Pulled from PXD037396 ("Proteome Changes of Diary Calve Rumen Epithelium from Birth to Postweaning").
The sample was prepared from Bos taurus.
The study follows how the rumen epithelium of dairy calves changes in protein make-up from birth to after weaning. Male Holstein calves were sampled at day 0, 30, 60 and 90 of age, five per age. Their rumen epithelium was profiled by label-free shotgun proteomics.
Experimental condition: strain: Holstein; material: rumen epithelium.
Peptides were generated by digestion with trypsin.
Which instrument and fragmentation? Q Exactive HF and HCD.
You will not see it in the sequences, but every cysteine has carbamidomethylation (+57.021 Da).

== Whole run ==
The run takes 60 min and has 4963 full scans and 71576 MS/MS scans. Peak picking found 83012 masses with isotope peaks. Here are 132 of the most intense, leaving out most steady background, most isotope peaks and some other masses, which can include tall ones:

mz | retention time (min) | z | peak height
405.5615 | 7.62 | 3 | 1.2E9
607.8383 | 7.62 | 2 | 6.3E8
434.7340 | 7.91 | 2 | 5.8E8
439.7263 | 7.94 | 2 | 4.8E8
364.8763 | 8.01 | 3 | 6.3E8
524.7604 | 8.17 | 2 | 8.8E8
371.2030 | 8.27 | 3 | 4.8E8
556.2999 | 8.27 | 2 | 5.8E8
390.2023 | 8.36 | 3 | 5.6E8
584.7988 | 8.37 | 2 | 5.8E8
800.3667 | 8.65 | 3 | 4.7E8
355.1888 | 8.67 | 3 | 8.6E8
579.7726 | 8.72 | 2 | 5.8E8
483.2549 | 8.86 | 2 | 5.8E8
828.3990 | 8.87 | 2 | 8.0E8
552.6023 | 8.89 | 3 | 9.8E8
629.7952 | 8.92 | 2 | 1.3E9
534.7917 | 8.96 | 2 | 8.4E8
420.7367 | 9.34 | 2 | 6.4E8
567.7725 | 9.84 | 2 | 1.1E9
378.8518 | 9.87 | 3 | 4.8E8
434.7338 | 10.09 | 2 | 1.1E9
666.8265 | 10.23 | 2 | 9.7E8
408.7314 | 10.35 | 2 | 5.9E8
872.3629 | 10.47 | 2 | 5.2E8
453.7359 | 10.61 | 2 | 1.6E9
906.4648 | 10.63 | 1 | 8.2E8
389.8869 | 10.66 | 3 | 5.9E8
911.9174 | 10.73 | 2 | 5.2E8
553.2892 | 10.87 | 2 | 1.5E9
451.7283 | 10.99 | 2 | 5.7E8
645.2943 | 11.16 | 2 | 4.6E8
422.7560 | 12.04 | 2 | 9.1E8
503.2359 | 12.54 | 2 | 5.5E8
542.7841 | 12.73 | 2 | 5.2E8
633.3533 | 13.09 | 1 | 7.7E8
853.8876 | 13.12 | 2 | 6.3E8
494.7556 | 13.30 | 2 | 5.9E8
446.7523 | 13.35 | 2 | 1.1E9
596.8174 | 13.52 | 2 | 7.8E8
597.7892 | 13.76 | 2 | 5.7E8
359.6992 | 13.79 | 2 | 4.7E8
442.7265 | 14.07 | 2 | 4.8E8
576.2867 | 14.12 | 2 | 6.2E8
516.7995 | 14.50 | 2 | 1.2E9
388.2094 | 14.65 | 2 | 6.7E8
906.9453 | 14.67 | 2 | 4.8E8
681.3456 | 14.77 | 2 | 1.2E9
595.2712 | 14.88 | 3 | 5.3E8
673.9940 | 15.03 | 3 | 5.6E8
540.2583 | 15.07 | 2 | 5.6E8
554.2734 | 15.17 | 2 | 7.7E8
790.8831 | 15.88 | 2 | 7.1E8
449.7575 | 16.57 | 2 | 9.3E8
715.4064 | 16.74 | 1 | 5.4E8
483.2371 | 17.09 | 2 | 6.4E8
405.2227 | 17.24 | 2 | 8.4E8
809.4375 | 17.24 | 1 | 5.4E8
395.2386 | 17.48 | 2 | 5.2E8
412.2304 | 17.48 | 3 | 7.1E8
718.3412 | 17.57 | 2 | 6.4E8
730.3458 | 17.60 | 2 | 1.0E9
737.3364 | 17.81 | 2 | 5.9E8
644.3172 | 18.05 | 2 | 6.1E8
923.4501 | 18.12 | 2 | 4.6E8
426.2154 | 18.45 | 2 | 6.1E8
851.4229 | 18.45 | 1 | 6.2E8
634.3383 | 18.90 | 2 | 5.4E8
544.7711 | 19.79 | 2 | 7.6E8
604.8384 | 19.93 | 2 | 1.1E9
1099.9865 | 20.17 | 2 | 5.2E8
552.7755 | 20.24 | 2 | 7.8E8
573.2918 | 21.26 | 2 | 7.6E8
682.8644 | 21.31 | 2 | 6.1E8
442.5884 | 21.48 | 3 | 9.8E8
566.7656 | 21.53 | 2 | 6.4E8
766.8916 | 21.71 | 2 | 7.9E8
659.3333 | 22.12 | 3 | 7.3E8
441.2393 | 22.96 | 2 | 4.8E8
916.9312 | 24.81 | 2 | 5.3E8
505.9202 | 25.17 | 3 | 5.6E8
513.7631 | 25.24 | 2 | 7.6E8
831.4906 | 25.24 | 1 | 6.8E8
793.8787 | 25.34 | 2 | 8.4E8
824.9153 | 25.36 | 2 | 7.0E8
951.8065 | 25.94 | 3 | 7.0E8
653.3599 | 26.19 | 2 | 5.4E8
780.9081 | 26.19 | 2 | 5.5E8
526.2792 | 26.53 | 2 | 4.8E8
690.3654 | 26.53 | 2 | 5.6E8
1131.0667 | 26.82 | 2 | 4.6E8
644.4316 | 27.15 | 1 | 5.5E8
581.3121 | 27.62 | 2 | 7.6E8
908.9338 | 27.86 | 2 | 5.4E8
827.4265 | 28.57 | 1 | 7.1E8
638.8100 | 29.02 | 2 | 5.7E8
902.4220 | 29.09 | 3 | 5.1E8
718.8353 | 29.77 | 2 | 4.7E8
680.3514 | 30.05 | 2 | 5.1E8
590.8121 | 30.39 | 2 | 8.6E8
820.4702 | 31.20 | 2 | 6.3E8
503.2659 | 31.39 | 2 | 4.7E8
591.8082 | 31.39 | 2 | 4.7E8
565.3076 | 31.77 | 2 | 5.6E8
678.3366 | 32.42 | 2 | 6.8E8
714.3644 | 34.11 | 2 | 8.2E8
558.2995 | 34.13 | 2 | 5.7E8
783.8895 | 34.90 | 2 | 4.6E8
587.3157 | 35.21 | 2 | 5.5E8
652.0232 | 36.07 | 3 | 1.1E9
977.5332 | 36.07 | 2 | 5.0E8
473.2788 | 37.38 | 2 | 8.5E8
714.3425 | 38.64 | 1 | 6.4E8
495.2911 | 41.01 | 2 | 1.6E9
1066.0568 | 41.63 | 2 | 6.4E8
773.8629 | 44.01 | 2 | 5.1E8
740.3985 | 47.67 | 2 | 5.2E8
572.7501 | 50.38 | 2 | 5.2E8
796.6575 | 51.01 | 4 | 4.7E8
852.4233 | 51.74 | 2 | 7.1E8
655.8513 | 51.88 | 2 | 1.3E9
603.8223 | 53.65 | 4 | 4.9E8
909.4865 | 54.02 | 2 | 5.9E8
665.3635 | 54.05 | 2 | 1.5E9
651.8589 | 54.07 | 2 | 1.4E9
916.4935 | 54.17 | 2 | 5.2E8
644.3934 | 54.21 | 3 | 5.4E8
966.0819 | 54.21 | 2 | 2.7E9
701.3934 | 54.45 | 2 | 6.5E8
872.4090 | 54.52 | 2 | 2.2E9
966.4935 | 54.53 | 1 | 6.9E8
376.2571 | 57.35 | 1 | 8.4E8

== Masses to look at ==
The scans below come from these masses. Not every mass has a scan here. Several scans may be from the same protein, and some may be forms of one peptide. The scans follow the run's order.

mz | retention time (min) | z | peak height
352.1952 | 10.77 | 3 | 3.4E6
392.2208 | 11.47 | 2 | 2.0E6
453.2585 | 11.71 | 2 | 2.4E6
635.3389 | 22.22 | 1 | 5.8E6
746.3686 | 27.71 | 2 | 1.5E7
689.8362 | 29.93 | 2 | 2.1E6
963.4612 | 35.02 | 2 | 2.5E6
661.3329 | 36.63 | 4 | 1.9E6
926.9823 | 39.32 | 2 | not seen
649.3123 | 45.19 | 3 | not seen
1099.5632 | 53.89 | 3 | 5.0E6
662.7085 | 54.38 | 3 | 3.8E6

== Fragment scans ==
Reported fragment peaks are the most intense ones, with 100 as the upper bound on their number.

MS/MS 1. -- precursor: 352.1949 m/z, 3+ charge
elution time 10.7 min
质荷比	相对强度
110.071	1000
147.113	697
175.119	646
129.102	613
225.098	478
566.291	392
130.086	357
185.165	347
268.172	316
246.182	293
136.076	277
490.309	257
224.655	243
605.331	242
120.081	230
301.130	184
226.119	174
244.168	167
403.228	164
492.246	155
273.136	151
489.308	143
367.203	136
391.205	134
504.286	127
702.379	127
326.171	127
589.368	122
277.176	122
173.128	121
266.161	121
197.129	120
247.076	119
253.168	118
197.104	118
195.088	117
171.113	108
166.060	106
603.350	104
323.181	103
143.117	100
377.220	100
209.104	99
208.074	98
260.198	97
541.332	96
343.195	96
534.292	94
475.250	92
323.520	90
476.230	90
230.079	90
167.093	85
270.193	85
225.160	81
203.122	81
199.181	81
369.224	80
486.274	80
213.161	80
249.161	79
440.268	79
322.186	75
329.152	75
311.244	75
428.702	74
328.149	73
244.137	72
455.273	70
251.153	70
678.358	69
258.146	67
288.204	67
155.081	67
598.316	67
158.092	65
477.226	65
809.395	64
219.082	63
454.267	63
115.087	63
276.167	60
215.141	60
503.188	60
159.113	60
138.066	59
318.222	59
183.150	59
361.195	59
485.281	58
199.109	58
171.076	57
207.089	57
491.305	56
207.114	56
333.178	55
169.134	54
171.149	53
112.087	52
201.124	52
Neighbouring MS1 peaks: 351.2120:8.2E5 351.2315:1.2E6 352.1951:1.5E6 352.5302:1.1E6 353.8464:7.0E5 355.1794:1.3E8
Candidates:
1. SHKPLDMVK (very high)
Source protein: Complement C4 (C4, P01030)
Interpreted peaks: 110.071 = H immonium | 147.113 = y1 | 129.102 = y1-18 | 225.098 = b2 | 130.086 = y1-17 | 246.182 = y2 | 605.331 = y5 | 492.246 = y4 | 702.379 = y6 | 326.171 = internal-PLD | 197.104 = a2 | 323.181 = y8^3 | 377.220 = y3 | 678.358 = b6 | 809.395 = b7 | 454.267 = internal-KPLD | 207.089 = b2-18

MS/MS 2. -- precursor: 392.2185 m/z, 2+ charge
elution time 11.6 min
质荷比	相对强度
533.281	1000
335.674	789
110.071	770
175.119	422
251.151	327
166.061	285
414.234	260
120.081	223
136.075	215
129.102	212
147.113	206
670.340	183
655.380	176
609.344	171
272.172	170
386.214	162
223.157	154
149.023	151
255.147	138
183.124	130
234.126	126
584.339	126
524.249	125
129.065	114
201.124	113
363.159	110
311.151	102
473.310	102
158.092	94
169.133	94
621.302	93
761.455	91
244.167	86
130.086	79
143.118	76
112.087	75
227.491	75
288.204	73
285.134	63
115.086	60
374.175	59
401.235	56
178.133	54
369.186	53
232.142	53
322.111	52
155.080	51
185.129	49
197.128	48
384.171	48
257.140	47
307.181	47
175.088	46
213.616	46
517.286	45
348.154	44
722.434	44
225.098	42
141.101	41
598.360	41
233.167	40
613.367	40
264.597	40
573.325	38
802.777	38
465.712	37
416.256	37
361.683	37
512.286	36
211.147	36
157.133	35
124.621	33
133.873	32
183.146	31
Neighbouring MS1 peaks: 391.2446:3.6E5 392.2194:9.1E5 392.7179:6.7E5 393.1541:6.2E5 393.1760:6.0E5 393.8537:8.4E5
Candidates: no reliable match

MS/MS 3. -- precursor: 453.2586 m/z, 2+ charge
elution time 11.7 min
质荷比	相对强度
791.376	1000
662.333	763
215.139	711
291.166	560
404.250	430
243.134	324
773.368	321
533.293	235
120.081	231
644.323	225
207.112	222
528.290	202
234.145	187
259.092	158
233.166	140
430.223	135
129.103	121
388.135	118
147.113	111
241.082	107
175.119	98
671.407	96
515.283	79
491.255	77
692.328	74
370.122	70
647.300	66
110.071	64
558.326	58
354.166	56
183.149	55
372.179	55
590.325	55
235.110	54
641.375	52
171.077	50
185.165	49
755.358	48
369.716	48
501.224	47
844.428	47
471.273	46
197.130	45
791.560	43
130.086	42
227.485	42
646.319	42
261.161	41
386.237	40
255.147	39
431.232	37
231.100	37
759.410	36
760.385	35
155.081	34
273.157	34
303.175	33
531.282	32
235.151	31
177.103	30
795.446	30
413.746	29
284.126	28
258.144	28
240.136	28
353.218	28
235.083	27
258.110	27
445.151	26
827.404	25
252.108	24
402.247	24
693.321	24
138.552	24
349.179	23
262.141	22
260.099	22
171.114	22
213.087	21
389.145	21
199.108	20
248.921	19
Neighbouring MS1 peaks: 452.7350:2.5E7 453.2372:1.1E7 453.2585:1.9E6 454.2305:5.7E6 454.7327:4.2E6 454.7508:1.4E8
Candidates:
1. KEKEMLK (moderate)
2. KKEEMLK (very low)
3. SFLKPGEK (very low)
Source protein: Nucleoprotein TPR (TPR, A0AAA9T4R9), if the peptide is right
Interpreted peaks under the best match: 129.103 = y1-18 | 147.113 = y1 | 515.283 = b4 | 130.086 = y1-17 | 646.319 = b5 | 386.237 = b3 | 759.410 = b6 | 760.385 = y6-17 | 258.144 = b2 | 240.136 = b2-18

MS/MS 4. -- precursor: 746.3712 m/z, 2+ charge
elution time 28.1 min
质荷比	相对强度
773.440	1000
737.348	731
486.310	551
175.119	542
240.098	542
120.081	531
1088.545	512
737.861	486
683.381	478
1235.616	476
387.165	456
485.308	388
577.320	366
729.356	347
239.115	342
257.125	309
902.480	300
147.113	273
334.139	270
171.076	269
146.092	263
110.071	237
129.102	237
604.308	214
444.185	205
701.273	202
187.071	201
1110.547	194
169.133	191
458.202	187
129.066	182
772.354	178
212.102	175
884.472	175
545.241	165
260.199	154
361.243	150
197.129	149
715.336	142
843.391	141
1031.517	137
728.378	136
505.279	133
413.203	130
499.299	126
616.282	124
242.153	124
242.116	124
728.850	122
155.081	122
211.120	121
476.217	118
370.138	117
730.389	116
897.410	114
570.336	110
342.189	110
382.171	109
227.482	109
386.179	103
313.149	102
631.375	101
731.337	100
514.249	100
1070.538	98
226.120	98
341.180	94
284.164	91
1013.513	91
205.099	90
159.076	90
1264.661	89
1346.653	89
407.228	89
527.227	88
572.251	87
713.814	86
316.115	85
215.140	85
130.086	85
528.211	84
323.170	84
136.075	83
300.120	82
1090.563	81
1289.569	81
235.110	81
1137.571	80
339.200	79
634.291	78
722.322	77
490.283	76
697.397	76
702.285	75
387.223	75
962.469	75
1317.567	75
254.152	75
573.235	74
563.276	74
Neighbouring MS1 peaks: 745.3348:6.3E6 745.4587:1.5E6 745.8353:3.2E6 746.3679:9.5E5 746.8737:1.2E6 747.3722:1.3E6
Candidates:
1. QQFGEEPVSETLK (very high)
Source protein: Collagen type IV alpha 6 chain (COL4A6, F1MJY9)
Interpreted peaks: 773.440 = y7 | 240.098 = b2-17 | 120.081 = F immonium | 1088.545 = y10 | 737.861 = parent-17^2 | 1235.616 = y11 | 387.165 = b3-17 | 577.320 = y5 | 239.115 = b2-18 | 257.125 = b2 | 902.480 = y8 | 147.113 = y1 | 334.139 = internal-FGE | 129.102 = y1-18 | 444.185 = b4-17 | 884.472 = y8-18 | 260.199 = y2 | 361.243 = y3 | 1031.517 = y9 | 413.203 = internal-EPVS | 897.410 = b8-18 | 386.179 = b3-18 | 514.249 = internal-PVSET | 1070.538 = y10-18 | 1013.513 = y9-18 | 1346.653 = y12-17 | 572.251 = b5-18 | 316.115 = internal-GEE | 130.086 = y1-17 | 490.283 = y4 | 387.223 = y7^2 | 573.235 = b5-17

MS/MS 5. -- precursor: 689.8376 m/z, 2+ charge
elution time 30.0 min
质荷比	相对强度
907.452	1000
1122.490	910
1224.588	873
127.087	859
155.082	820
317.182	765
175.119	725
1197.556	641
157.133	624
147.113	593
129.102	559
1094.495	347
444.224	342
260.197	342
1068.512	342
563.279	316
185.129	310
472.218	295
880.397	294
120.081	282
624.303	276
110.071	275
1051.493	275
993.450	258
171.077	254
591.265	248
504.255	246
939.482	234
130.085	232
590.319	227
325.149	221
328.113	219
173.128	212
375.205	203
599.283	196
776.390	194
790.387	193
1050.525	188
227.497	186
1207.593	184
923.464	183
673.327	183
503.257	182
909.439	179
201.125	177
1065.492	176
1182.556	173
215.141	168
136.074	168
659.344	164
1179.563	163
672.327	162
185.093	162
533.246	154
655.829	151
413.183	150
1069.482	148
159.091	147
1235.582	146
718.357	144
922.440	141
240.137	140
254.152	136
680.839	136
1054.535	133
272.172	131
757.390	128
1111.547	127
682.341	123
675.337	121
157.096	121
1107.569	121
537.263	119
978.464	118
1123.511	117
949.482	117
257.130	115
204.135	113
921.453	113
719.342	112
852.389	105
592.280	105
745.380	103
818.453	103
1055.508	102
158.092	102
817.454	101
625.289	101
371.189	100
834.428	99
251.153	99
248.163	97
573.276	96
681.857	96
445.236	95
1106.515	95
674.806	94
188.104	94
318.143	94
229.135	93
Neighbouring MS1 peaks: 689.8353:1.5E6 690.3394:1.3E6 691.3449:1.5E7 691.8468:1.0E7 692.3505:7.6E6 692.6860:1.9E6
Candidates:
1. GPP[+15.9949]GFP[+15.9949]GISGYP[+15.9949]GK (moderate)
Source protein: Collagen type IV alpha 6 chain (COL4A6, F1MJY9), if the peptide is right
Interpreted peaks: 907.452 = y9 | 1224.588 = y12 | 127.087 = a2 | 155.082 = b2 | 317.182 = y3 | 147.113 = y1 | 129.102 = y1-18 | 444.224 = a5 | 472.218 = b5 | 120.081 = F immonium | 624.303 = y6 | 130.085 = y1-17 | 325.149 = b4 | 776.390 = y8-18 | 136.074 = Y immonium | 240.137 = a3 | 680.839 = parent-18^2 | 1054.535 = y10 | 1111.547 = y11 | 537.263 = y5 | 204.135 = y2 | 318.143 = internal-P[+15.9949]GF

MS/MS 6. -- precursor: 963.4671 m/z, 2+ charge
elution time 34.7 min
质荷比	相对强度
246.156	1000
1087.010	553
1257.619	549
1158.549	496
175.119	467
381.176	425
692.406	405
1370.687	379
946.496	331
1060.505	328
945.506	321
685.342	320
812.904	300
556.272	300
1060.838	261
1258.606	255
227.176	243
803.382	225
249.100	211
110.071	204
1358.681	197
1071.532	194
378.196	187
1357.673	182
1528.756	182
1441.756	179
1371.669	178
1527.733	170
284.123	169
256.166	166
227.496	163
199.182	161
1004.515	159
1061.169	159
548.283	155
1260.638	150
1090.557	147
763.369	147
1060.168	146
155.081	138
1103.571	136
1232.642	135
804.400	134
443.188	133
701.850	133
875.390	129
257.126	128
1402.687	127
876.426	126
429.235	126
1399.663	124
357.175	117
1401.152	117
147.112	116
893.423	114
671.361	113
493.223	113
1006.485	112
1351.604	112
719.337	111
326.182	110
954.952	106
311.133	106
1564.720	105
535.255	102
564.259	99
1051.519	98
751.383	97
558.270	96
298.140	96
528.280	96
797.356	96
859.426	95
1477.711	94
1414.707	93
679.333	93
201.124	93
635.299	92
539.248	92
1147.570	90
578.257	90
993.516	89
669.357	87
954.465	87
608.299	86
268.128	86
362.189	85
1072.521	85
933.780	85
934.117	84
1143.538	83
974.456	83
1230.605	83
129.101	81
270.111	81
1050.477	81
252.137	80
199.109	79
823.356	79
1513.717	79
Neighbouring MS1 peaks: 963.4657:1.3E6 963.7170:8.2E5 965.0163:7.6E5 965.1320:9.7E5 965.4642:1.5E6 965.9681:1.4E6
Candidates:
1. [-17.0265]-QHLSNMEVQLASQSSQR (high)
Source protein: Nucleoprotein TPR (TPR, A0AAA9T4R9)
Interpreted peaks: 175.119 = y1 | 803.382 = b15-18^2 | 249.100 = b2 | 110.071 = H immonium | 1004.515 = y9 | 763.369 = y7 | 1103.571 = y10 | 1232.642 = y11 | 954.952 = parent-17^2 | 1564.720 = y14 | 859.426 = y8-17 | 1477.711 = y13 | 954.465 = parent-18^2 | 608.299 = y11-17^2 | 362.189 = b3 | 1050.477 = b9 | 823.356 = b7

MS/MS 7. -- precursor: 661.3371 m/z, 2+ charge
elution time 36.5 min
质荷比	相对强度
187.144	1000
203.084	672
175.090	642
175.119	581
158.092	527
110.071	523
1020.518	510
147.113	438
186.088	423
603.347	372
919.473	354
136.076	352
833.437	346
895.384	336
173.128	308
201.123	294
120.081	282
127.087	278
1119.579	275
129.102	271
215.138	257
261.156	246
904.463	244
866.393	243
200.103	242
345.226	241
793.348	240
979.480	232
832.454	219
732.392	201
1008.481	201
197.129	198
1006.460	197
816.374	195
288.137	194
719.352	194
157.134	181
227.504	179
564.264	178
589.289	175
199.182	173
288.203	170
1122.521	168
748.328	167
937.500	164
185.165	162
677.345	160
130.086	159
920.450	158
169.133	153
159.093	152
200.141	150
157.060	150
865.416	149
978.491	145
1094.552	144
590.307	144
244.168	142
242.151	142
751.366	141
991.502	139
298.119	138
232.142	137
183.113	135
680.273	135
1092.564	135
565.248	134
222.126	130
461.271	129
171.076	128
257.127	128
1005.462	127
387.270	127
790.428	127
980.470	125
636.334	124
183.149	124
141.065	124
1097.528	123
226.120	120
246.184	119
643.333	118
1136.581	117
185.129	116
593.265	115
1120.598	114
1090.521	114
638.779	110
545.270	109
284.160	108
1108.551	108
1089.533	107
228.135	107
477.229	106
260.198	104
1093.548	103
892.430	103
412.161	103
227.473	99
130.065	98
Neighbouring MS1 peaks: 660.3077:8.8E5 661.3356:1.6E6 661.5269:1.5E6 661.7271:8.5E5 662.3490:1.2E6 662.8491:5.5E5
Candidates:
1. AMVTSLEESLNK (very high)
Source protein: Nucleoprotein TPR (TPR, A0AAA9T4R9)
Interpreted peaks: 203.084 = b2 | 175.090 = a2 | 1020.518 = y9 | 147.113 = y1 | 919.473 = y8 | 1119.579 = y10 | 129.102 = y1-18 | 261.156 = y2 | 832.454 = y7 | 719.352 = y6 | 130.086 = y1-17 | 590.307 = y5 | 461.271 = y4
Apparently also in the isolation window: NAAQFLLSTNDK, 2+, precursor 661.34. Ions: 186.088 = b2 | 477.229 = y4 | 564.264 = y5 | 677.345 = y6 | 790.428 = y7 | 937.500 = y8

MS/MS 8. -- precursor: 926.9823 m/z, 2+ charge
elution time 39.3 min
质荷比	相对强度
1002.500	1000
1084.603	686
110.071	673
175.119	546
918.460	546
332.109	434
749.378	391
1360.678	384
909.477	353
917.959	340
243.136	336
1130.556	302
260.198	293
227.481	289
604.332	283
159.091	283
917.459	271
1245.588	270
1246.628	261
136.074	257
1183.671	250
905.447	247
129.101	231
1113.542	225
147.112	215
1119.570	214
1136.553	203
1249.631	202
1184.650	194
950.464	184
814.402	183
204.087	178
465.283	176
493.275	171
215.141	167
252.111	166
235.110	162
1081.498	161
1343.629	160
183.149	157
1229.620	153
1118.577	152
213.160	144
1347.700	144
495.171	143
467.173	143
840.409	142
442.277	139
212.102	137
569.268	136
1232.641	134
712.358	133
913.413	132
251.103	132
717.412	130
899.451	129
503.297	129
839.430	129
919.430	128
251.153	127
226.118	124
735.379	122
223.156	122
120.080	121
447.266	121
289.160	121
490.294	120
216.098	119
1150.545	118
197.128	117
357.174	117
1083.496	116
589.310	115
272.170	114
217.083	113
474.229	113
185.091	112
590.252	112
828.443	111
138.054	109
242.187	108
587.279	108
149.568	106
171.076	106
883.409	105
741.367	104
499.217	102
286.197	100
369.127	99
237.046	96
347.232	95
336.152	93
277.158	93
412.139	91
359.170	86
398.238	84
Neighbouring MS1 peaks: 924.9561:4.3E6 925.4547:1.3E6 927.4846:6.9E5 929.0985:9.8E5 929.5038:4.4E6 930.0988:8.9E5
Candidates:
1. ELLHNQNTWLNTELK (very high)
Source protein: Nucleoprotein TPR (TPR, A0AAA9T4R9)
Interpreted peaks: 110.071 = H immonium | 918.460 = parent-17^2 | 749.378 = y12^2 | 1360.678 = y11 | 917.959 = parent-18^2 | 243.136 = b2 | 260.198 = y2 | 604.332 = y5 | 159.091 = W immonium | 1246.628 = y10 | 129.101 = y1-18 | 147.112 = y1 | 1136.553 = b9 | 1249.631 = b10 | 950.464 = b8 | 465.283 = a4 | 493.275 = b4 | 215.141 = a2 | 1229.620 = y10-17 | 1118.577 = y9 | 717.412 = y6 | 735.379 = b6 | 490.294 = y4 | 589.310 = b5-18 | 242.187 = y2-18
Apparently also in the isolation window: TDDYLDQPCLETINR, 2+, precursor 926.92. Ions: 175.119 = y1 | 217.083 = b2 | 289.160 = y2 | 332.109 = b3 | 495.171 = b4 | 905.447 = y7 | 1002.500 = y8 | 1130.556 = y9 | 1245.588 = y10

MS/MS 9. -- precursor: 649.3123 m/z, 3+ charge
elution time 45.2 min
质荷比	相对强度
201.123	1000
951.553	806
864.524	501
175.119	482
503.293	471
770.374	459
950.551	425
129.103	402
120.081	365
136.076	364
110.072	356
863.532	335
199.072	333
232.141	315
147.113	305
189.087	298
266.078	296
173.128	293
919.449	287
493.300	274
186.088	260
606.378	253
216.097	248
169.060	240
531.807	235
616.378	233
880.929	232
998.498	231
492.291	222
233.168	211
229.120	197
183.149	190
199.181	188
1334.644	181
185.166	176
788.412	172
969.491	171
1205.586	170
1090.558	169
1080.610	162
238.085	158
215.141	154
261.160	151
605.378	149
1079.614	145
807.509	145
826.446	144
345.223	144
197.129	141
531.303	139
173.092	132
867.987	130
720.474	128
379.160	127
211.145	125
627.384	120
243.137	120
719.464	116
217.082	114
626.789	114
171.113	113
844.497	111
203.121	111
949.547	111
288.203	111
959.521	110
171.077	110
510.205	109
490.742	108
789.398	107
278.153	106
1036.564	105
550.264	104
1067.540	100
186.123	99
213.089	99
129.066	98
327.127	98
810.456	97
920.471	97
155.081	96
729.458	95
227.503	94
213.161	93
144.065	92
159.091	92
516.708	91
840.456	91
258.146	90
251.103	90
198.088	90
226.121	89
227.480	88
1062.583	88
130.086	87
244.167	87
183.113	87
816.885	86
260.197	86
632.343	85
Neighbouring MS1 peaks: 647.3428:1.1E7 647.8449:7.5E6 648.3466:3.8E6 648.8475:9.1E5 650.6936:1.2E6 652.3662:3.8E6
Candidates:
1. GQPSNKEDMDDLLSQLR (high)
Source protein: Nucleoprotein TPR (TPR, A0AAA9T4R9)
Interpreted peaks: 175.119 = y1 | 503.293 = y4 | 186.088 = b2 | 169.060 = b2-17 | 616.378 = y5 | 880.929 = y15^2 | 1205.586 = y10 | 1090.558 = y9 | 844.497 = y7 | 288.203 = y2 | 959.521 = y8 | 729.458 = y6

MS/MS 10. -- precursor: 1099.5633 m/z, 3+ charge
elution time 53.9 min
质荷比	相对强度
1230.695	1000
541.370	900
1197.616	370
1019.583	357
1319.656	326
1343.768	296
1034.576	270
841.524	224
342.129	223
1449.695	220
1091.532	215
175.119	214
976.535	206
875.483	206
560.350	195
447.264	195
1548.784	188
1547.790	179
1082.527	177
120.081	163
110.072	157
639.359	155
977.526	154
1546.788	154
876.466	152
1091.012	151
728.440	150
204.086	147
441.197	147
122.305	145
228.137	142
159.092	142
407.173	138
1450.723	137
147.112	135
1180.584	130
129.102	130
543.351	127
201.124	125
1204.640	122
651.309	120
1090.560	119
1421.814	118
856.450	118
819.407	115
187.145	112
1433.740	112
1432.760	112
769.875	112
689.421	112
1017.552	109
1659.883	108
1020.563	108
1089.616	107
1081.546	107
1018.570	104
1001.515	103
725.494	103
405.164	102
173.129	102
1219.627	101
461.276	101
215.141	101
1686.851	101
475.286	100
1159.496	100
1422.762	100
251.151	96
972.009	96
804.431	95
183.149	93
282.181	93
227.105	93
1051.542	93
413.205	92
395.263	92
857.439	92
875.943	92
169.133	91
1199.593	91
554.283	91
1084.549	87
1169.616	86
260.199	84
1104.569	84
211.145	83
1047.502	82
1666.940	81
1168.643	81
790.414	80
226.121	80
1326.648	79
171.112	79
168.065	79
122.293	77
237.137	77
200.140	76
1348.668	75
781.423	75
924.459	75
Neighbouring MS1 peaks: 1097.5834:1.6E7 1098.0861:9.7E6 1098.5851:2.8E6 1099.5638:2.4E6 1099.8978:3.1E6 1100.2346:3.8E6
Candidates:
1. KKEPVGNDESIPEDVLNLDDLTADTLTNLK (very high)
Source protein: Serine--tRNA ligase, cytoplasmic (SARS1, Q9GMB8)
Interpreted peaks: 1197.616 = b11 | 1319.656 = y12 | 976.535 = y9 | 875.483 = y8 | 1548.784 = y14 iso2 | 1547.790 = y14 iso1 | 1546.788 = y14 | 147.112 = y1 | 1180.584 = b11-17 | 129.102 = b2^2 | 1204.640 = y11 | 819.407 = b15^2 | 1432.760 = y13 | 769.875 = b14^2 | 689.421 = y6 | 1659.883 = y15 | 1089.616 = y10 | 475.286 = y4 | 804.431 = y7 | 875.943 = b16^2 | 1169.616 = a11 | 260.199 = y2 | 924.459 = b17-17^2

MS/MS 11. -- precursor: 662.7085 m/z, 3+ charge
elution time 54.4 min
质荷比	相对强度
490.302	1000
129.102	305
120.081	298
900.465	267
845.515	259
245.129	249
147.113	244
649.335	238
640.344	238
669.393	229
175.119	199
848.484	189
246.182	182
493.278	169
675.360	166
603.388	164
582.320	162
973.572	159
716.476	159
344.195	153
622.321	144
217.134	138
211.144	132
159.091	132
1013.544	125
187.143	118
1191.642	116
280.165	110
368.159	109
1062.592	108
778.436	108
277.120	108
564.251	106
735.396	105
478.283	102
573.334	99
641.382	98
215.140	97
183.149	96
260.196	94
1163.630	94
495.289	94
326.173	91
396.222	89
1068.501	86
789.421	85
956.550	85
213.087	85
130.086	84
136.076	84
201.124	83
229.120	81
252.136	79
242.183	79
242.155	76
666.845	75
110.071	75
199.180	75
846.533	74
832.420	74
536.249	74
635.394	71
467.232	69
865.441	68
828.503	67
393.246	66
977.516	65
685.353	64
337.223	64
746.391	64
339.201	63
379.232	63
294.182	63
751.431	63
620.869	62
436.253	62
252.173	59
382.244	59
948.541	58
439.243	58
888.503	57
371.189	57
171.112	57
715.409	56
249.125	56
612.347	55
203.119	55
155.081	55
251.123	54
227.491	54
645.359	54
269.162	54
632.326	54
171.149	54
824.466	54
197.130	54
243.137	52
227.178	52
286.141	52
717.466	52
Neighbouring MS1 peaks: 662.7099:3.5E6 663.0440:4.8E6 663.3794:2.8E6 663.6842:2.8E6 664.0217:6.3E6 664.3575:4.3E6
Candidates:
1. LKEFMPPGLQELIPFVK (very high)
Source protein: Serine--tRNA ligase, cytoplasmic (SARS1, Q9GMB8)
Interpreted peaks: 490.302 = y4 | 129.102 = y1-18 | 120.081 = F immonium | 900.465 = b8 | 845.515 = y7 | 147.113 = y1 | 649.335 = b5 | 669.393 = y12^2 | 246.182 = y2 | 493.278 = internal-PPGLQ | 603.388 = y5 | 582.320 = y15^3 | 973.572 = y8 | 716.476 = y6 | 344.195 = internal-PFV | 622.321 = internal-PPGLQE | 1013.544 = b9 | 478.283 = y8-18^2 | 396.222 = internal-PGLQ | 956.550 = y8-17 | 130.086 = y1-17 | 252.136 = internal-PPG | 242.183 = b2 | 393.246 = y3 | 746.391 = b6 | 620.869 = y11^2 | 612.347 = y11-17^2 | 197.130 = y3^2

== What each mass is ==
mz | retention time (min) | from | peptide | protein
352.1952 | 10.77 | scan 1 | SHKPLDMVK | C4
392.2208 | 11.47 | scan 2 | unknown | -
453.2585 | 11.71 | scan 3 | KEKEMLK (uncertain) | TPR, if the peptide is right
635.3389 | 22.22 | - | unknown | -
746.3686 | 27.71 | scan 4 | QQFGEEPVSETLK | COL4A6
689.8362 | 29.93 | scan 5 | GPP[+15.9949]GFP[+15.9949]GISGYP[+15.9949]GK (uncertain) | COL4A6, if the peptide is right
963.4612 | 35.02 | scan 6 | [-17.0265]-QHLSNMEVQLASQSSQR | TPR
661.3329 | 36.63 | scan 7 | AMVTSLEESLNK | TPR
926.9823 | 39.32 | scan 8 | ELLHNQNTWLNTELK | TPR
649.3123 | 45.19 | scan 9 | GQPSNKEDMDDLLSQLR | TPR
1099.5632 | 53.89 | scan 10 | KKEPVGNDESIPEDVLNLDDLTADTLTNLK | SARS1
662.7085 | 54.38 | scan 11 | LKEFMPPGLQELIPFVK | SARS1

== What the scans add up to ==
- Scans 6, 7, 8 and 9: 4 peptides of Nucleoprotein TPR (TPR, A0AAA9T4R9). These scans cover residues 264-278, 980-996, 1000-1016 and 1041-1052 of its 2436 residues. Scan 3 may belong here too.
- Scans 10 and 11: 2 peptides of Serine--tRNA ligase, cytoplasmic (SARS1, Q9GMB8). These scans cover residues 70-99 and 456-472 of its 514 residues.